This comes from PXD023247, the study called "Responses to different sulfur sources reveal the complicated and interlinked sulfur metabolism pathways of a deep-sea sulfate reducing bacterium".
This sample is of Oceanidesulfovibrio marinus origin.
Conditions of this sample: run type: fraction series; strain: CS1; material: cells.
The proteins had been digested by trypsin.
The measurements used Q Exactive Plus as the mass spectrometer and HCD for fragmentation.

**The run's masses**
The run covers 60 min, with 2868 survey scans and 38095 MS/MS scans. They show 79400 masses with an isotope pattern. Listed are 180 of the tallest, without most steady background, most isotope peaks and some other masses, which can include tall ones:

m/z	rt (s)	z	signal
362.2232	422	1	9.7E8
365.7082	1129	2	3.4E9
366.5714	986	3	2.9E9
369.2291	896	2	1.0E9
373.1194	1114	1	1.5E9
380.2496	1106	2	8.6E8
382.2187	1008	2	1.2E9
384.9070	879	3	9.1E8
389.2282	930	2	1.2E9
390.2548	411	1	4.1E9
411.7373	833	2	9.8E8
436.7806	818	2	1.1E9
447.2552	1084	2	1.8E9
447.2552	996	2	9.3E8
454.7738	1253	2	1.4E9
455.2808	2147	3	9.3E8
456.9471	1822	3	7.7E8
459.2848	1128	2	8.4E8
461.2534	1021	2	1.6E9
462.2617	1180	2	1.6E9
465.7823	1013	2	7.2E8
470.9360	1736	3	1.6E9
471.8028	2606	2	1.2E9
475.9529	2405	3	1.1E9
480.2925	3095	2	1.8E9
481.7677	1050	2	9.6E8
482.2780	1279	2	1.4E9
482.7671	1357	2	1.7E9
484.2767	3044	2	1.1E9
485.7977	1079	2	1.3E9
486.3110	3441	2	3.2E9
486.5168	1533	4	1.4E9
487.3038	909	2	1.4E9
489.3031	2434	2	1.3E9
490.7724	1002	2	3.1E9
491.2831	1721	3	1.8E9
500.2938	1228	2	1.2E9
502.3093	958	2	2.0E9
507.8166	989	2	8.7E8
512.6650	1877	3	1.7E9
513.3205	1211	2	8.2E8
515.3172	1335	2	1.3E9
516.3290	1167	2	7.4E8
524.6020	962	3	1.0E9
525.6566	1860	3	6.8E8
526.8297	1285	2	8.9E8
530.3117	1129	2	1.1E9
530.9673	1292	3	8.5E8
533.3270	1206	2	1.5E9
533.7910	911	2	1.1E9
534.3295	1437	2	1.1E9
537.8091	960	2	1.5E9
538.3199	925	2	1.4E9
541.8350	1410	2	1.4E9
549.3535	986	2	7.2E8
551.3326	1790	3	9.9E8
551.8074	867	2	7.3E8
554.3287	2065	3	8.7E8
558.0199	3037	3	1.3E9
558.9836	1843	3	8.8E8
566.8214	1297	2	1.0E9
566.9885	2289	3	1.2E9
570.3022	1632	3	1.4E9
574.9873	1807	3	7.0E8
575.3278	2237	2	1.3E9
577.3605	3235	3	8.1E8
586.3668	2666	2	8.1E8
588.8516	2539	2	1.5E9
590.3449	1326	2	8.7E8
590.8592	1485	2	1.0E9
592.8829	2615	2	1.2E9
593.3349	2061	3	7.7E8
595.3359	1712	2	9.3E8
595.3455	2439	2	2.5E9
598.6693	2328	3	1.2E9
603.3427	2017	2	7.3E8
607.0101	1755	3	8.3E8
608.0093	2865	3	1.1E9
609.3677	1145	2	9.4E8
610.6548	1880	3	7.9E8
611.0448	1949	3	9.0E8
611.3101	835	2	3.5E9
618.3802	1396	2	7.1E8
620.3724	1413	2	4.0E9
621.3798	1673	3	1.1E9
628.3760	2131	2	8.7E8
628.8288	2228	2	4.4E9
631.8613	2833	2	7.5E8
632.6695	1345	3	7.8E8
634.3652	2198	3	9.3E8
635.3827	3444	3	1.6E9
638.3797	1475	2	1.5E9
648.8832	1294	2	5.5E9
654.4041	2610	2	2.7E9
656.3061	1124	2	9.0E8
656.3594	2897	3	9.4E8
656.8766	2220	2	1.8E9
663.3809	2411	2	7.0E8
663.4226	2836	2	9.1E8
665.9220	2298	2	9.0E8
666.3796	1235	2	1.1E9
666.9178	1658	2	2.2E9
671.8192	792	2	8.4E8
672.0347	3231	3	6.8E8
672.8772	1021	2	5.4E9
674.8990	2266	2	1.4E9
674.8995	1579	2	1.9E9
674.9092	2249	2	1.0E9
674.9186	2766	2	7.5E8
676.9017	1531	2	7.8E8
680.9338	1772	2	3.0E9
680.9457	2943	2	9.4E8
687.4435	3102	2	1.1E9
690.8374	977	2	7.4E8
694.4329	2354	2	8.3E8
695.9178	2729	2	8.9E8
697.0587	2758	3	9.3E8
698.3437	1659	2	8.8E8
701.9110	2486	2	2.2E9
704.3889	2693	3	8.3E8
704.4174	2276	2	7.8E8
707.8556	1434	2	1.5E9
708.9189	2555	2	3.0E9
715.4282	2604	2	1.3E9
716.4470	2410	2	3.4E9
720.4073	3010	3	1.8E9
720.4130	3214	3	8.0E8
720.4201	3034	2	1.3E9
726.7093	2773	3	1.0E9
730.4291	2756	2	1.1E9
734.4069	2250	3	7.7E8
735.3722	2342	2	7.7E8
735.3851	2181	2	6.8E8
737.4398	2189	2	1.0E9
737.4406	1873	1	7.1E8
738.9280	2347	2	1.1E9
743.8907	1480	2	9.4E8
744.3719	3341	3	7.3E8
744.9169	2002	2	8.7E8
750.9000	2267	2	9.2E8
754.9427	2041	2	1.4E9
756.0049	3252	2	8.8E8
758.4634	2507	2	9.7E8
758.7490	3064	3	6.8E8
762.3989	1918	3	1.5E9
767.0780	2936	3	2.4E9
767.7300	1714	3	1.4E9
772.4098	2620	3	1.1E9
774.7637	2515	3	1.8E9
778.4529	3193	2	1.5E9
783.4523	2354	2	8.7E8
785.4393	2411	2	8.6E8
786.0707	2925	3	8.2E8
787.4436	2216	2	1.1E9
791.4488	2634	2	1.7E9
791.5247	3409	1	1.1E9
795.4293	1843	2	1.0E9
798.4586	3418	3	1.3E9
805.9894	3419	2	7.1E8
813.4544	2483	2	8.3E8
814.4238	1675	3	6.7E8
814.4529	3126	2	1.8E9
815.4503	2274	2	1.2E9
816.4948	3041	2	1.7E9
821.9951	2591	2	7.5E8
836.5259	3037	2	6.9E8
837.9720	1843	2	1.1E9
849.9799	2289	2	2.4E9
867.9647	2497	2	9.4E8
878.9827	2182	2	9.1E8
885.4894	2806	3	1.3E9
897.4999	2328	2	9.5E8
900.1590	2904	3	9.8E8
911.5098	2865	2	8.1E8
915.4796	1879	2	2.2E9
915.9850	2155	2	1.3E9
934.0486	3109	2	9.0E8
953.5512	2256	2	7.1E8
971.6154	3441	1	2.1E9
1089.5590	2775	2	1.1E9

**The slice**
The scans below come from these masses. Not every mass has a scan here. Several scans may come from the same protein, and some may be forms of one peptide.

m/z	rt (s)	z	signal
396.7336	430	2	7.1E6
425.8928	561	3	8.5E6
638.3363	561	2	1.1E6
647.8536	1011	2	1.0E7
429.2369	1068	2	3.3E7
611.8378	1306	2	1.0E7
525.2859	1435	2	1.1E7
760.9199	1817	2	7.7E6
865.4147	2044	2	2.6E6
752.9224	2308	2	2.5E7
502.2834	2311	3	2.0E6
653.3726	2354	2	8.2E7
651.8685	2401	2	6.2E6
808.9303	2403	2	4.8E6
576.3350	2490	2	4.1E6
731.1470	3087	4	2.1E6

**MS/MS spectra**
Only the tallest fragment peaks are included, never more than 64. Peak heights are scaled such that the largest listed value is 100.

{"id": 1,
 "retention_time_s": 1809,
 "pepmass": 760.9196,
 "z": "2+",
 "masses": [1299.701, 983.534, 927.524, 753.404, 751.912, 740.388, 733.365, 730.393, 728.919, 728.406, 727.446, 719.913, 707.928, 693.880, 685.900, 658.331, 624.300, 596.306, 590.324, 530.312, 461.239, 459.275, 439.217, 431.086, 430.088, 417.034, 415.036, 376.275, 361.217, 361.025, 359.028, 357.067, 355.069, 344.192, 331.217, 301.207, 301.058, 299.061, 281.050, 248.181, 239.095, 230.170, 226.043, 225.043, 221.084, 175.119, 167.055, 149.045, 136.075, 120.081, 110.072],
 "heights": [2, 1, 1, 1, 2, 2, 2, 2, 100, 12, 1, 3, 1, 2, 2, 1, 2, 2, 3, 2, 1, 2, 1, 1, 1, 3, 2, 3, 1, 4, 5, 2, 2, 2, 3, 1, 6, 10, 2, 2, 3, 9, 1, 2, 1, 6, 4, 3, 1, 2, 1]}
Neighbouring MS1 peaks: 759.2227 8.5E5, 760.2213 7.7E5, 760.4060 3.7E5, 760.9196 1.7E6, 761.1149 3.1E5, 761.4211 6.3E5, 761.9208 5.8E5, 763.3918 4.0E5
Matches:
  [+229.1629]-TQAAEM[+15.9949]LGISVR [highly likely]
Fragment matches: y1 at 175.119 | intact tag at 230.170 | b1 at 331.217 | y3-NH3 at 344.192 | y3 at 361.217 | b2 at 459.275 | b3 at 530.312 | y7-CH4SO at 727.446 | parent-CH4SO++ at 728.919 | b5 at 730.393 | parent-H2O++ at 751.912 | y9-CH4SO at 927.524 | b8-CH4SO at 983.534

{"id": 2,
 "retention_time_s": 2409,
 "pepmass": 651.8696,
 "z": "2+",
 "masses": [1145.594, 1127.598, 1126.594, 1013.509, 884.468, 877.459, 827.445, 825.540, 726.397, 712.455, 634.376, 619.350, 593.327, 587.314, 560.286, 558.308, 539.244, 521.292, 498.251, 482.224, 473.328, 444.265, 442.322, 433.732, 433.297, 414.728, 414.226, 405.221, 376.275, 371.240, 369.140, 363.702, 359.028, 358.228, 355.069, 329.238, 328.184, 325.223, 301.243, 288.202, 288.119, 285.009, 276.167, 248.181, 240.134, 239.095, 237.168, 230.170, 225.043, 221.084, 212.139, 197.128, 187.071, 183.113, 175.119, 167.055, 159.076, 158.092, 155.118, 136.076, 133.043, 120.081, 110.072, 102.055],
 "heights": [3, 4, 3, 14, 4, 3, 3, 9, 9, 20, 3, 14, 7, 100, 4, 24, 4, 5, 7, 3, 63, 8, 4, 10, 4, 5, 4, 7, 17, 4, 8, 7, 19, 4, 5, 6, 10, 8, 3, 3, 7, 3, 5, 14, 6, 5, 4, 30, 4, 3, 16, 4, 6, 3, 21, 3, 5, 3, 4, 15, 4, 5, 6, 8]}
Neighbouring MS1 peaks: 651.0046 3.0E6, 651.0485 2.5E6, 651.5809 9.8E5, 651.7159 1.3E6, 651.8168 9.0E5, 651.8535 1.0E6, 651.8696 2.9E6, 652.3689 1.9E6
Matches:
  [+229.1629]-VLPLSEMER [highly likely]
Fragment matches: imm. E at 102.055 | y1-NH3 at 158.092 | y1 at 175.119 | intact tag at 230.170 | a1 at 301.243 | b1 at 329.238 | b2 at 442.322

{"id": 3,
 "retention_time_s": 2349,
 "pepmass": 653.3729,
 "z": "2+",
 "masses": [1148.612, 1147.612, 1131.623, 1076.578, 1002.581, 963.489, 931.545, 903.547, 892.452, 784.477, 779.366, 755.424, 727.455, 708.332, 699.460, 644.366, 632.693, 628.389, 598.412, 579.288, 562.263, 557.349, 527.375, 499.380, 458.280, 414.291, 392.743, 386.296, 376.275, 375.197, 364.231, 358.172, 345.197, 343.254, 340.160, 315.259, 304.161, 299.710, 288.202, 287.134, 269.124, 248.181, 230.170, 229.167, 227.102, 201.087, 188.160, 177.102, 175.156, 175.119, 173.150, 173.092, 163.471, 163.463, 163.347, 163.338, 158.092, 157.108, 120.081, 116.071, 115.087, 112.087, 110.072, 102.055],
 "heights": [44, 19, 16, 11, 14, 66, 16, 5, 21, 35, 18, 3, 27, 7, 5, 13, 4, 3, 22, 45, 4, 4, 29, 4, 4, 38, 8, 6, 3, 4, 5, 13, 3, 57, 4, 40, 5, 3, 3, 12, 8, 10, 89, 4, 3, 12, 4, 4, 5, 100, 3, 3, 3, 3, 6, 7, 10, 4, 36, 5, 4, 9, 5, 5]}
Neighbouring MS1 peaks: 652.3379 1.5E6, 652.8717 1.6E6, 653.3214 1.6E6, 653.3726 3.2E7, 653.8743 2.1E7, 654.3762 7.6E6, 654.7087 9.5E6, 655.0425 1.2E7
Matches:
  [+229.1629]-IALAEGFAER [almost certain]
Fragment matches: imm. E at 102.055 | imm. R-NH3 at 112.087 | imm. F at 120.081 | y1-H2O at 157.108 | y1-NH3 at 158.092 | int AE-CO at 173.092 | y1 at 175.119 | int AE at 201.087 | intact tag at 230.170 | y2-NH3 at 287.134 | y2 at 304.161 | a1 at 315.259 | b1 at 343.254 | y3-NH3 at 358.172 | y3 at 375.197 | a2 at 386.296 | b2 at 414.291 | a3 at 499.380 | b3 at 527.375 | y5-NH3 at 562.263 | y5 at 579.288 | b4 at 598.412 | parent-H2O++ at 644.366 | a5 at 699.460 | y6 at 708.332 | b5 at 727.455 | y7 at 779.366 | b6 at 784.477 | y8 at 892.452 | a7 at 903.547 | b7 at 931.545 | y9 at 963.489 | b8 at 1002.581 | b9 at 1131.623

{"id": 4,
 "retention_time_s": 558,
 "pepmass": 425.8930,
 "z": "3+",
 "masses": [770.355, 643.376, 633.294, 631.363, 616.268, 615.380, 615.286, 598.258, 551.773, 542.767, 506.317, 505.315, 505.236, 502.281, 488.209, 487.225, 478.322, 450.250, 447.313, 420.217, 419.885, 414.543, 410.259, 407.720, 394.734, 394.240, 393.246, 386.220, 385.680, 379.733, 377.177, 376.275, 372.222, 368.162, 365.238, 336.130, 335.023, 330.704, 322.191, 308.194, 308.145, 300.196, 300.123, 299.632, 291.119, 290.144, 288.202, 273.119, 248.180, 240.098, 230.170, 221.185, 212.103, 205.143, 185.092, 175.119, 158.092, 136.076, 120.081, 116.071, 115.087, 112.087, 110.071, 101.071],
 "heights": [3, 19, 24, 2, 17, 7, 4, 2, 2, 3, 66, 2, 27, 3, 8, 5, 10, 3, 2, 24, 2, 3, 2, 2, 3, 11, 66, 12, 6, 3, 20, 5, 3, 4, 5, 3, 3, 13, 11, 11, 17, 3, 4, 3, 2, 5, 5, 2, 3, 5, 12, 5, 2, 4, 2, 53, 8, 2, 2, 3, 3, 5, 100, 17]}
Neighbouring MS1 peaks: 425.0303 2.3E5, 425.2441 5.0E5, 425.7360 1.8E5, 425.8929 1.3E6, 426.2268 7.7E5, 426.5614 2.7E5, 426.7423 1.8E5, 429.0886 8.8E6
Matches:
  [+229.1629]-YLHQQSDR [almost certain]
Fragment matches: imm. Q at 101.071 | imm. H at 110.071 | imm. R-NH3 at 112.087 | imm. Y at 136.076 | y1-NH3 at 158.092 | y1 at 175.119 | intact tag at 230.170 | y2-NH3 at 273.119 | y2 at 290.144 | y5-H2O++ at 308.145 | b3++ at 322.191 | a1 at 365.238 | y3 at 377.177 | y6++ at 385.680 | b4++ at 386.220 | parent-H2O+++ at 419.885 | parent-NH3+++ at 420.217 | b5++ at 450.250 | a2 at 478.322 | y4-H2O at 487.225 | y4-NH3 at 488.209 | y4 at 505.236 | b2 at 506.317 | b7-NH3++ at 542.767 | y5-H2O at 615.286 | a3 at 615.380 | y5-NH3 at 616.268 | y5 at 633.294 | b3 at 643.376 | y6 at 770.355

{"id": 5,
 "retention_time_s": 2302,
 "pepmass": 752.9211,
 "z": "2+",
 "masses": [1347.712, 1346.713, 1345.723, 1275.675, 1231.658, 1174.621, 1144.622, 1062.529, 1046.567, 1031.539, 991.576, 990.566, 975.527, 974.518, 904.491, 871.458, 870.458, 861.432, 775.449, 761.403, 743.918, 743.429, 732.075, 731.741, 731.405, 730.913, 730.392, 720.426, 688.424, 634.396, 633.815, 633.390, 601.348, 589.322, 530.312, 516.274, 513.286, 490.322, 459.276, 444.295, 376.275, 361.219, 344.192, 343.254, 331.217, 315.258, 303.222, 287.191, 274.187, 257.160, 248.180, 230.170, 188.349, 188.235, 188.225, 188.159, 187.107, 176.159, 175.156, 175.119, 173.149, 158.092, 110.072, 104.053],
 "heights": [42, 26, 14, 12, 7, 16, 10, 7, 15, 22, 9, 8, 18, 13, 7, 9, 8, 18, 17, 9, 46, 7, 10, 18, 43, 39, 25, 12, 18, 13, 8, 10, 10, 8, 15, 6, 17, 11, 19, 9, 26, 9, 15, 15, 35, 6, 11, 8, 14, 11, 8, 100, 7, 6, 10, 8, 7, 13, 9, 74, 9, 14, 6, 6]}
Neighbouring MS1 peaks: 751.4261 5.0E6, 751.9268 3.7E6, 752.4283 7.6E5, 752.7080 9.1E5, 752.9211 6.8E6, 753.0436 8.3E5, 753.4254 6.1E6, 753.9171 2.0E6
Against scan 1, this peptide measures about 16.00 Da lighter. The peaks in common include scan 1's b1, b2, b3, b5, y1 and y3.
Matches:
  [+229.1629]-TQAAEMLGISVR [almost certain]
Fragment matches: imm. M at 104.053 | y1-NH3 at 158.092 | y1 at 175.119 | int SV at 187.107 | intact tag at 230.170 | y2-NH3 at 257.160 | y2 at 274.187 | a1 at 303.222 | b1 at 331.217 | y3-NH3 at 344.192 | y3 at 361.219 | b2 at 459.276 | b3-NH3 at 513.286 | b3 at 530.312 | b4 at 601.348 | b5 at 730.392 | parent-H2O++ at 743.918 | y7 at 775.449 | b6 at 861.432 | y8 at 904.491 | b7 at 974.518 | y9 at 975.527 | b8 at 1031.539 | y10 at 1046.567 | b9 at 1144.622 | y11 at 1174.621 | b10 at 1231.658

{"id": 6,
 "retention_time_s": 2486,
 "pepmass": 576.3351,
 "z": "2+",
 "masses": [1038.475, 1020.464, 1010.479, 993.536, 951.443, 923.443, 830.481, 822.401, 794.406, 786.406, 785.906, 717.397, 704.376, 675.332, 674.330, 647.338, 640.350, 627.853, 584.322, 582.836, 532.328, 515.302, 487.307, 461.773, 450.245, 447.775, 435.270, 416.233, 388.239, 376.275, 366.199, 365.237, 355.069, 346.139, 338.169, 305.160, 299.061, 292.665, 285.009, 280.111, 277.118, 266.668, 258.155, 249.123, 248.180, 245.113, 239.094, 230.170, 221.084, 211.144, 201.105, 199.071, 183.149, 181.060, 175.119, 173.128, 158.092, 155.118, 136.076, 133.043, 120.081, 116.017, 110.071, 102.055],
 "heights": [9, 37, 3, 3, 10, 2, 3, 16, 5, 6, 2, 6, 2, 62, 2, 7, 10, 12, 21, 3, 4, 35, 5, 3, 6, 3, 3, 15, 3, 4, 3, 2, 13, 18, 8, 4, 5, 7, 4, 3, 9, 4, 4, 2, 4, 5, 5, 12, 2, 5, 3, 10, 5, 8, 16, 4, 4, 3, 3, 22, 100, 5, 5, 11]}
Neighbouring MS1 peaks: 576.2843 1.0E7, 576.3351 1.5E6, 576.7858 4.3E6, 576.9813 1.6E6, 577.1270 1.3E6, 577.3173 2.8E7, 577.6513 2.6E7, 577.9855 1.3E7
Matches:
  [+229.1629]-SALSEIFR [about even]
Fragment matches: imm. E at 102.055 | imm. F at 120.081 | y1-NH3 at 158.092 | y1 at 175.119 | intact tag at 230.170 | y2-NH3 at 305.160 | b2 at 388.239 | y3 at 435.270 | b5 at 717.397 | b6 at 830.481

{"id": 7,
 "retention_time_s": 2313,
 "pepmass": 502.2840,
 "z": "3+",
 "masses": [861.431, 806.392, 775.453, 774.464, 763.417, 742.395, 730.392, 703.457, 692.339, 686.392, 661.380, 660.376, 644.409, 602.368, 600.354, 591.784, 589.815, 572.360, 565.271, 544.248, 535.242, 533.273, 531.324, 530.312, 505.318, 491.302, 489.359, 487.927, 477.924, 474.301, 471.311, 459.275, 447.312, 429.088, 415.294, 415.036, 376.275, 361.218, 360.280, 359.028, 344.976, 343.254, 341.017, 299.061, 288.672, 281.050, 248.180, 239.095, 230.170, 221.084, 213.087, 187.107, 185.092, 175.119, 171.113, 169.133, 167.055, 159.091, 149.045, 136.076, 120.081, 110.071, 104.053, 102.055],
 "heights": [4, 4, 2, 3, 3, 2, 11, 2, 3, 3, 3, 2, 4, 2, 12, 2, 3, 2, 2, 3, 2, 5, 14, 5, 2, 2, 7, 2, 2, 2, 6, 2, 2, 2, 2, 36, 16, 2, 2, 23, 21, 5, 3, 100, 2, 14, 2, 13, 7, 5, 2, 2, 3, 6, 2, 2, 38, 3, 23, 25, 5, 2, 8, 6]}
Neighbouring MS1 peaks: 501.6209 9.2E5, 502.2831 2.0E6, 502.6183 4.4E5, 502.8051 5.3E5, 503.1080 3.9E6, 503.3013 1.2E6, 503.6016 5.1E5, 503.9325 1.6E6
The same neutral mass as scan 5, in a different charge state and at about the same time. The peaks in common include scan 5's b2, b3, b5, b6, y1, y3 and y7.
Matches:
  [+229.1629]-TQAAEMLGISVR [highly likely]
Fragment matches: imm. E at 102.055 | imm. M at 104.053 | y1 at 175.119 | intact tag at 230.170 | y3 at 361.218 | b2 at 459.275 | y4 at 474.301 | b3 at 530.312 | y5 at 531.324 | y6 at 644.409 | b5 at 730.392 | y7 at 775.453 | b6 at 861.431

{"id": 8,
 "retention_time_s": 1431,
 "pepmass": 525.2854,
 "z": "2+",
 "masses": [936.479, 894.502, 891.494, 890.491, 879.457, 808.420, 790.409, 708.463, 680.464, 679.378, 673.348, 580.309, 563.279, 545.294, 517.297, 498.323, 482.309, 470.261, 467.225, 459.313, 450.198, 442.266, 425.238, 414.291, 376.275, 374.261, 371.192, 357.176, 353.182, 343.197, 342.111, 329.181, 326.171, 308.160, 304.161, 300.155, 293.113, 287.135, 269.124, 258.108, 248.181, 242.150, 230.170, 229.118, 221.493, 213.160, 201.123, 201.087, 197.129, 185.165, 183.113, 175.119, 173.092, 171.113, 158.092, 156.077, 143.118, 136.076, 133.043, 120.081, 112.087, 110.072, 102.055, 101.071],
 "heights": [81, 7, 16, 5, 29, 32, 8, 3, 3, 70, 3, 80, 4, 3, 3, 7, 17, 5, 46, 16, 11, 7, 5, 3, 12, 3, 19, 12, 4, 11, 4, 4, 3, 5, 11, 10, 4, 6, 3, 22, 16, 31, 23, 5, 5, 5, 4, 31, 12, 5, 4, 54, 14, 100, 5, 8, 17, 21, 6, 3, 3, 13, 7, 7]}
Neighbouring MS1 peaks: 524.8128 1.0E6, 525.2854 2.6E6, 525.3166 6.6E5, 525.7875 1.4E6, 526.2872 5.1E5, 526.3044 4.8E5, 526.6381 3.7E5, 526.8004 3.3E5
Matches:
  LGAEVLYER [almost certain]
Fragment matches: imm. E at 102.055 | imm. R-NH3 at 112.087 | imm. Y at 136.076 | a2 at 143.118 | y1-NH3 at 158.092 | b2 at 171.113 | int AE-CO at 173.092 | y1 at 175.119 | int VL-CO at 185.165 | int AE at 201.087 | int EV-CO at 201.123 | int VL at 213.160 | int EV at 229.118 | b3 at 242.150 | int GAE at 258.108 | y2-NH3 at 287.135 | int YE at 293.113 | int AEV at 300.155 | y2 at 304.161 | a4 at 343.197 | b4-H2O at 353.182 | int GAEV at 357.176 | b4 at 371.192 | a5 at 442.266 | y3-NH3 at 450.198 | y3 at 467.225 | b5 at 470.261 | y4-NH3 at 563.279 | y4 at 580.309 | y5 at 679.378 | y6-H2O at 790.409 | y6 at 808.420 | y7 at 879.457 | y8 at 936.479

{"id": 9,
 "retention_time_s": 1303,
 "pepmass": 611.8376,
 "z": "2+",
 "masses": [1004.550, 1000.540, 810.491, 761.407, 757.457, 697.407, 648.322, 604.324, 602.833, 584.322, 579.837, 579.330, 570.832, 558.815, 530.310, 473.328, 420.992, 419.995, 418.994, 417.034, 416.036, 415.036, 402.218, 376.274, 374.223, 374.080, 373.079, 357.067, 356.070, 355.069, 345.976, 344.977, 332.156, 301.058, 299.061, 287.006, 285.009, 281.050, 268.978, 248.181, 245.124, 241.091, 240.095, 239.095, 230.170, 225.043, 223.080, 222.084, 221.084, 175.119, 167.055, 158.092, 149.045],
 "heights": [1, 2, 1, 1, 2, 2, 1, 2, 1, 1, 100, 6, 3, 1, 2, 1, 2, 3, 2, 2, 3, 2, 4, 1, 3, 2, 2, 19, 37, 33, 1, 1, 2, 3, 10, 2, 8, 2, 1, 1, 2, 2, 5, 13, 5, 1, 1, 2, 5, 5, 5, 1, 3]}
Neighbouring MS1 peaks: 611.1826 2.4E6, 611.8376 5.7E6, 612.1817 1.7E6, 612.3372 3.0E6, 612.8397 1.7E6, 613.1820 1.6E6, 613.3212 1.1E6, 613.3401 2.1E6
Matches:
  [+229.1629]-GDM[+15.9949]VILSSR [highly likely]
Fragment matches: y1-NH3 at 158.092 | y1 at 175.119 | intact tag at 230.170 | y2-NH3 at 245.124 | y3-NH3 at 332.156 | a2 at 374.223 | b2 at 402.218 | parent-CH4SO++ at 579.837 | b4-CH4SO at 584.322 | parent-H2O++ at 602.833 | b4 at 648.322 | b5-CH4SO at 697.407 | y7-CH4SO at 757.457 | b5 at 761.407 | b6-CH4SO at 810.491

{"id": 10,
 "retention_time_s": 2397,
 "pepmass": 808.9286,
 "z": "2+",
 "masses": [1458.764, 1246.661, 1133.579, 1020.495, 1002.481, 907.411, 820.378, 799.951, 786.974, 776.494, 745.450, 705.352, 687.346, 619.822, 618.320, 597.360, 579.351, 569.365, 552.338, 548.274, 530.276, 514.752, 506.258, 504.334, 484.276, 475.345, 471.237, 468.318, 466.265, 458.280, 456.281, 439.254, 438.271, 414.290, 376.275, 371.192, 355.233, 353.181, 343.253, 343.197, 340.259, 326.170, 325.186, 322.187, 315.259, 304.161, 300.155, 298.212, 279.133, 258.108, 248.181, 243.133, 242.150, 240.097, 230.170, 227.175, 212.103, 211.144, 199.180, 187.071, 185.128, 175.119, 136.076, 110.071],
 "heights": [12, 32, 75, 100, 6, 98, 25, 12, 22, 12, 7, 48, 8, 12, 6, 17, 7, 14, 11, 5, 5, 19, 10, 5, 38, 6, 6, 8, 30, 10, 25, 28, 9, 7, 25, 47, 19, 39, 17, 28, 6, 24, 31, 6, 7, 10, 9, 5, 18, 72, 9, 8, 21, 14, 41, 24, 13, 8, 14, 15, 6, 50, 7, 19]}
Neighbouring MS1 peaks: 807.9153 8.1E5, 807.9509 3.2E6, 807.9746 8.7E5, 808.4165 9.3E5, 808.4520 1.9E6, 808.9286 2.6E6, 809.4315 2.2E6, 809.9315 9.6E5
Matches:
  EGALLLLSDSTNVER [almost certain]
Fragment matches: y1 at 175.119 | int AL at 185.128 | b2 at 187.071 | int LL-CO at 199.180 | int LL at 227.175 | b3-H2O at 240.097 | int GAL at 242.150 | b3 at 258.108 | int ALL at 298.212 | y2 at 304.161 | int LLL at 340.259 | a4 at 343.197 | b4-H2O at 353.181 | int GALL at 355.233 | b4 at 371.192 | a5 at 456.281 | b5-H2O at 466.265 | b5 at 484.276 | a6 at 569.365 | b6-H2O at 579.351 | b6 at 597.360 | y5 at 618.320 | y6-H2O at 687.346 | y6 at 705.352 | y7 at 820.378 | y8 at 907.411 | y9-H2O at 1002.481 | y9 at 1020.495 | y10 at 1133.579 | y11 at 1246.661

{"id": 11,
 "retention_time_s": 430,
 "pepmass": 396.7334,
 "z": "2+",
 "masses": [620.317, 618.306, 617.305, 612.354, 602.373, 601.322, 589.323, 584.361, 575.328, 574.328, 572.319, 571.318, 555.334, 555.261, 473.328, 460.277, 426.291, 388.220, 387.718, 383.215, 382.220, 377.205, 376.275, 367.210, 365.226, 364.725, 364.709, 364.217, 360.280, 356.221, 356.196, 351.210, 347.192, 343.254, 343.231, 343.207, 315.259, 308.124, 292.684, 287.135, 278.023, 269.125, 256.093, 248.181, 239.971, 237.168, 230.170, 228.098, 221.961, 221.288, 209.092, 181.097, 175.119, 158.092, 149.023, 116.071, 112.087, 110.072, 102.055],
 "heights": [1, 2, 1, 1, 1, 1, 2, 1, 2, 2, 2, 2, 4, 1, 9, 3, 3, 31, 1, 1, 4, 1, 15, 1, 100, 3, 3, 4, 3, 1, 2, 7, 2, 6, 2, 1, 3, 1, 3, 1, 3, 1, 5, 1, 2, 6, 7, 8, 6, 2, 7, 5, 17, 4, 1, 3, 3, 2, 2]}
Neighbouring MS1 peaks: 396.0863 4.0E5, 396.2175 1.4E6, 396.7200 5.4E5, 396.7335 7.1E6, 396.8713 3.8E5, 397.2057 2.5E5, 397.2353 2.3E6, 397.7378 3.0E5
Matches: no reliable match

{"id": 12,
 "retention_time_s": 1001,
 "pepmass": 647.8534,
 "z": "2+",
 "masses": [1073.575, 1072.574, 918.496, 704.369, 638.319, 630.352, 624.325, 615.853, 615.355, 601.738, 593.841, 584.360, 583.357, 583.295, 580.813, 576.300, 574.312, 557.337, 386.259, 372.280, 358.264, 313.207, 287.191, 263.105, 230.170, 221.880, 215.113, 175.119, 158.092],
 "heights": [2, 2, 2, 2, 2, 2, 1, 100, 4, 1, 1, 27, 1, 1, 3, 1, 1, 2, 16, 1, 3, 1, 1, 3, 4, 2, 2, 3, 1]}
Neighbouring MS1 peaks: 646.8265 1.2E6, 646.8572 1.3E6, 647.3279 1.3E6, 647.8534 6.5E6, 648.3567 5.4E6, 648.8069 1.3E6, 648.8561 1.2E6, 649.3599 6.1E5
Matches:
  [+229.1629]-M[+15.9949]LTSQGSIGR [highly likely]
Fragment matches: y1-NH3 at 158.092 | y1 at 175.119 | y2-NH3 at 215.113 | intact tag at 230.170 | parent-CH4SO++ at 615.853 | y7 at 704.369 | y9 at 918.496

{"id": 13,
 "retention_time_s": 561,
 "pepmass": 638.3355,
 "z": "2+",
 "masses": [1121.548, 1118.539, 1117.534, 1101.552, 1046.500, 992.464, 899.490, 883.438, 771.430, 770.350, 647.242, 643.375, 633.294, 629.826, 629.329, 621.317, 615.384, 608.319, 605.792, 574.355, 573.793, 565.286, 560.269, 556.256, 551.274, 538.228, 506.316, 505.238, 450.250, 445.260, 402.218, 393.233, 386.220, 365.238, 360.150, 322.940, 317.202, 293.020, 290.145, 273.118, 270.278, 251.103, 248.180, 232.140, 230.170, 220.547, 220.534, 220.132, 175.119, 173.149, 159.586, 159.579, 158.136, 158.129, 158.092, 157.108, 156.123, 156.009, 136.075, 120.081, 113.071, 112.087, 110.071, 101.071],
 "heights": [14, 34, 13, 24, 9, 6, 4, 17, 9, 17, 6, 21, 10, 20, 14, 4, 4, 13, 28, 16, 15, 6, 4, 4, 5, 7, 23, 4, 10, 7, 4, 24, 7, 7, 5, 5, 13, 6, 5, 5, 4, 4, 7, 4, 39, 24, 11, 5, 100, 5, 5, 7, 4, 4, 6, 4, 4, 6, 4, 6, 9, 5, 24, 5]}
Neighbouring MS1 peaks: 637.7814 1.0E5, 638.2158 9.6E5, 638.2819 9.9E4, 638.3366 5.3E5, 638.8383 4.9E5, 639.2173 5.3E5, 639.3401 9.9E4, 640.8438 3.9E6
Same neutral mass as scan 4, at another charge and at about the same time. Shared peaks include that scan's b3, b4++, b5++, y1, y2, y4, y5 and y6.
Matches:
  [+229.1629]-YLHQQSDR [almost certain]
Fragment matches: imm. Q at 101.071 | imm. H at 110.071 | imm. R-NH3 at 112.087 | imm. Y at 136.075 | y1-H2O at 157.108 | y1-NH3 at 158.092 | y1 at 175.119 | intact tag at 230.170 | y2-NH3 at 273.118 | y2 at 290.145 | y3-NH3 at 360.150 | a1 at 365.238 | b4++ at 386.220 | b1 at 393.233 | b5++ at 450.250 | y4 at 505.238 | b2 at 506.316 | b7++ at 551.274 | a3 at 615.384 | parent-H2O++ at 629.329 | parent-NH3++ at 629.826 | y5 at 633.294 | b3 at 643.375 | y6 at 770.350 | b4 at 771.430 | y7 at 883.438 | b5 at 899.490 | b7 at 1101.552

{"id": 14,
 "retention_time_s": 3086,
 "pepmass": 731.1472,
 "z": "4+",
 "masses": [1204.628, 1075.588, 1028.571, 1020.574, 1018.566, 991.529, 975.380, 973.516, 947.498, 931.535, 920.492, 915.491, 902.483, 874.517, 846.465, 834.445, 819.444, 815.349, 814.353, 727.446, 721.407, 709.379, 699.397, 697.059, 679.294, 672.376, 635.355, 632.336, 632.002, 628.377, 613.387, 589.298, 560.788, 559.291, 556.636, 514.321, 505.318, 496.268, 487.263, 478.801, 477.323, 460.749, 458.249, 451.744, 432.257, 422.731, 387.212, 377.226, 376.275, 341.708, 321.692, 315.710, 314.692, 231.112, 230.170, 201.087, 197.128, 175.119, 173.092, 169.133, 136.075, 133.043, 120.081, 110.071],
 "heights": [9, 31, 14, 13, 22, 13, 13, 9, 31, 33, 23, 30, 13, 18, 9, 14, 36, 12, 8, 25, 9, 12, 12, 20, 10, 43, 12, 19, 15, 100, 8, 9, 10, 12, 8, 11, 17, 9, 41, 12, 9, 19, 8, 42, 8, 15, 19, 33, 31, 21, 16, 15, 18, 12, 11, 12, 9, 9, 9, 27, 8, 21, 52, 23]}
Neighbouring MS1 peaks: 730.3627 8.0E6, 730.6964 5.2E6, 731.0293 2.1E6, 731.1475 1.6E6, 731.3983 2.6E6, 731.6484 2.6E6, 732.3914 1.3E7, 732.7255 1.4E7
Matches:
  [+229.1629]-VAVNC[+57.0215]AALPEHLLESELFGHEK[+229.1629] [highly likely]
Fragment matches: imm. H at 110.071 | imm. F at 120.081 | imm. C(cam) at 133.043 | intact tag at 230.170 | y3++ at 321.692 | y1 at 376.275 | y2 at 505.318 | y12+++ at 556.636 | b4 at 613.387 | y14+++ at 632.002 | y14+++ iso1 at 632.336 | y4 at 699.397 | y10++ at 709.379 | y12++ at 834.445 | y5 at 846.465 | b7 at 915.491 | y14++ at 947.498 | b8 at 1028.571

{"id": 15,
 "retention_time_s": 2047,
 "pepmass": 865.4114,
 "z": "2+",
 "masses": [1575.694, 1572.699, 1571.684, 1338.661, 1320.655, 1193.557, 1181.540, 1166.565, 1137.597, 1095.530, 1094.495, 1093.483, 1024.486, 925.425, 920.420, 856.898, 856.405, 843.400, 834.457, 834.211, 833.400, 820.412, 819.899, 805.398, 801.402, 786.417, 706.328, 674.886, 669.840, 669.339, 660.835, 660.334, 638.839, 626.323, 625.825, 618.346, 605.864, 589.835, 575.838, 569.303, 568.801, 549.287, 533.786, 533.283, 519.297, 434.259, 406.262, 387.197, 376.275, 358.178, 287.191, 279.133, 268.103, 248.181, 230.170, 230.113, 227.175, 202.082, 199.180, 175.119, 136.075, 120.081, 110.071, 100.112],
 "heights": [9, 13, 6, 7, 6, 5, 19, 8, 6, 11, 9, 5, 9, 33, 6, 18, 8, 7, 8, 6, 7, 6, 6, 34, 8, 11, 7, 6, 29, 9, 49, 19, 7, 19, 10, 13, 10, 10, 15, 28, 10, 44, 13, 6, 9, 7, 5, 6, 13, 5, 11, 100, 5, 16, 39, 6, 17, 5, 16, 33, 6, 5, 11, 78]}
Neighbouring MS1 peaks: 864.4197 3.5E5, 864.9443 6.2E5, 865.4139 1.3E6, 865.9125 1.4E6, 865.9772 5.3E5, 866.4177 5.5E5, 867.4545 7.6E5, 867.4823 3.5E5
Matches:
  [+229.1629]-GFDNFDVAAC[+57.0215]TQR [almost certain]
Fragment matches: imm. F at 120.081 | y1 at 175.119 | intact tag at 230.170 | b1 at 287.191 | y3-NH3 at 387.197 | a2 at 406.262 | b2 at 434.259 | b3 at 549.287 | y6 at 706.328 | y7 at 805.398 | parent-H2O++ at 856.405 | parent-NH3++ at 856.898 | y8 at 920.420 | b6 at 925.425 | b7 at 1024.486 | b8 at 1095.530 | b9 at 1166.565 | y10 at 1181.540

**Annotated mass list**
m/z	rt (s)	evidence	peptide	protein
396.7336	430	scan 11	no label	-
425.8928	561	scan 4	[+229.1629]-YLHQQSDR	Sigma-54-dependent Fis family transcriptional regulator (A0A6P1ZLG8)
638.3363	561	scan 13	[+229.1629]-YLHQQSDR	Sigma-54-dependent Fis family transcriptional regulator (A0A6P1ZLG8)
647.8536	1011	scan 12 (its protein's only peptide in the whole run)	[+229.1629]-M[+15.9949]LTSQGSIGR	DUF296 domain-containing protein (A0A6P1ZEI9) (rests on one peptide)
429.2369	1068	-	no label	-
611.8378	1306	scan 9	[+229.1629]-GDM[+15.9949]VILSSR	rnj
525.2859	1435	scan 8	LGAEVLYER	rnj
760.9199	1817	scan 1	[+229.1629]-TQAAEM[+15.9949]LGISVR	Sigma-54-dependent Fis family transcriptional regulator (A0A6P1ZLG8)
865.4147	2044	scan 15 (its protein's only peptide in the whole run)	[+229.1629]-GFDNFDVAAC[+57.0215]TQR	Hydroxyacid dehydrogenase (A0ABX6NI82) (rests on one peptide)
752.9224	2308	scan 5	[+229.1629]-TQAAEMLGISVR	Sigma-54-dependent Fis family transcriptional regulator (A0A6P1ZLG8)
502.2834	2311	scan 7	[+229.1629]-TQAAEMLGISVR	Sigma-54-dependent Fis family transcriptional regulator (A0A6P1ZLG8)
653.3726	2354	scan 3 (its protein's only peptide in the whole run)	[+229.1629]-IALAEGFAER	nnrE (rests on one peptide)
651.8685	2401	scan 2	[+229.1629]-VLPLSEMER	Sigma-54-dependent Fis family transcriptional regulator (A0A6P1ZLG8)
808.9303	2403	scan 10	EGALLLLSDSTNVER	rnj
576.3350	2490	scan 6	[+229.1629]-SALSEIFR (only a guess)	rnj, if the peptide is right
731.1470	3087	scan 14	[+229.1629]-VAVNC[+57.0215]AALPEHLLESELFGHEK[+229.1629]	Sigma-54-dependent Fis family transcriptional regulator (A0A6P1ZLG8)

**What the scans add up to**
- Scans 1, 2, 4, 5, 7, 13 and 14: 4 peptides of Sigma-54-dependent Fis family transcriptional regulator (DQK91_01625, A0A6P1ZLG8). These scans cover residues 178-185, 191-212, 428-436 and 451-462 of its 479 residues.
- Scans 8, 9 and 10: 3 peptides of Ribonuclease J (rnj, A0ABX6NHR6). These scans cover residues 186-200, 323-331 and 350-358 of its 552 residues. Scan 6 may belong here too.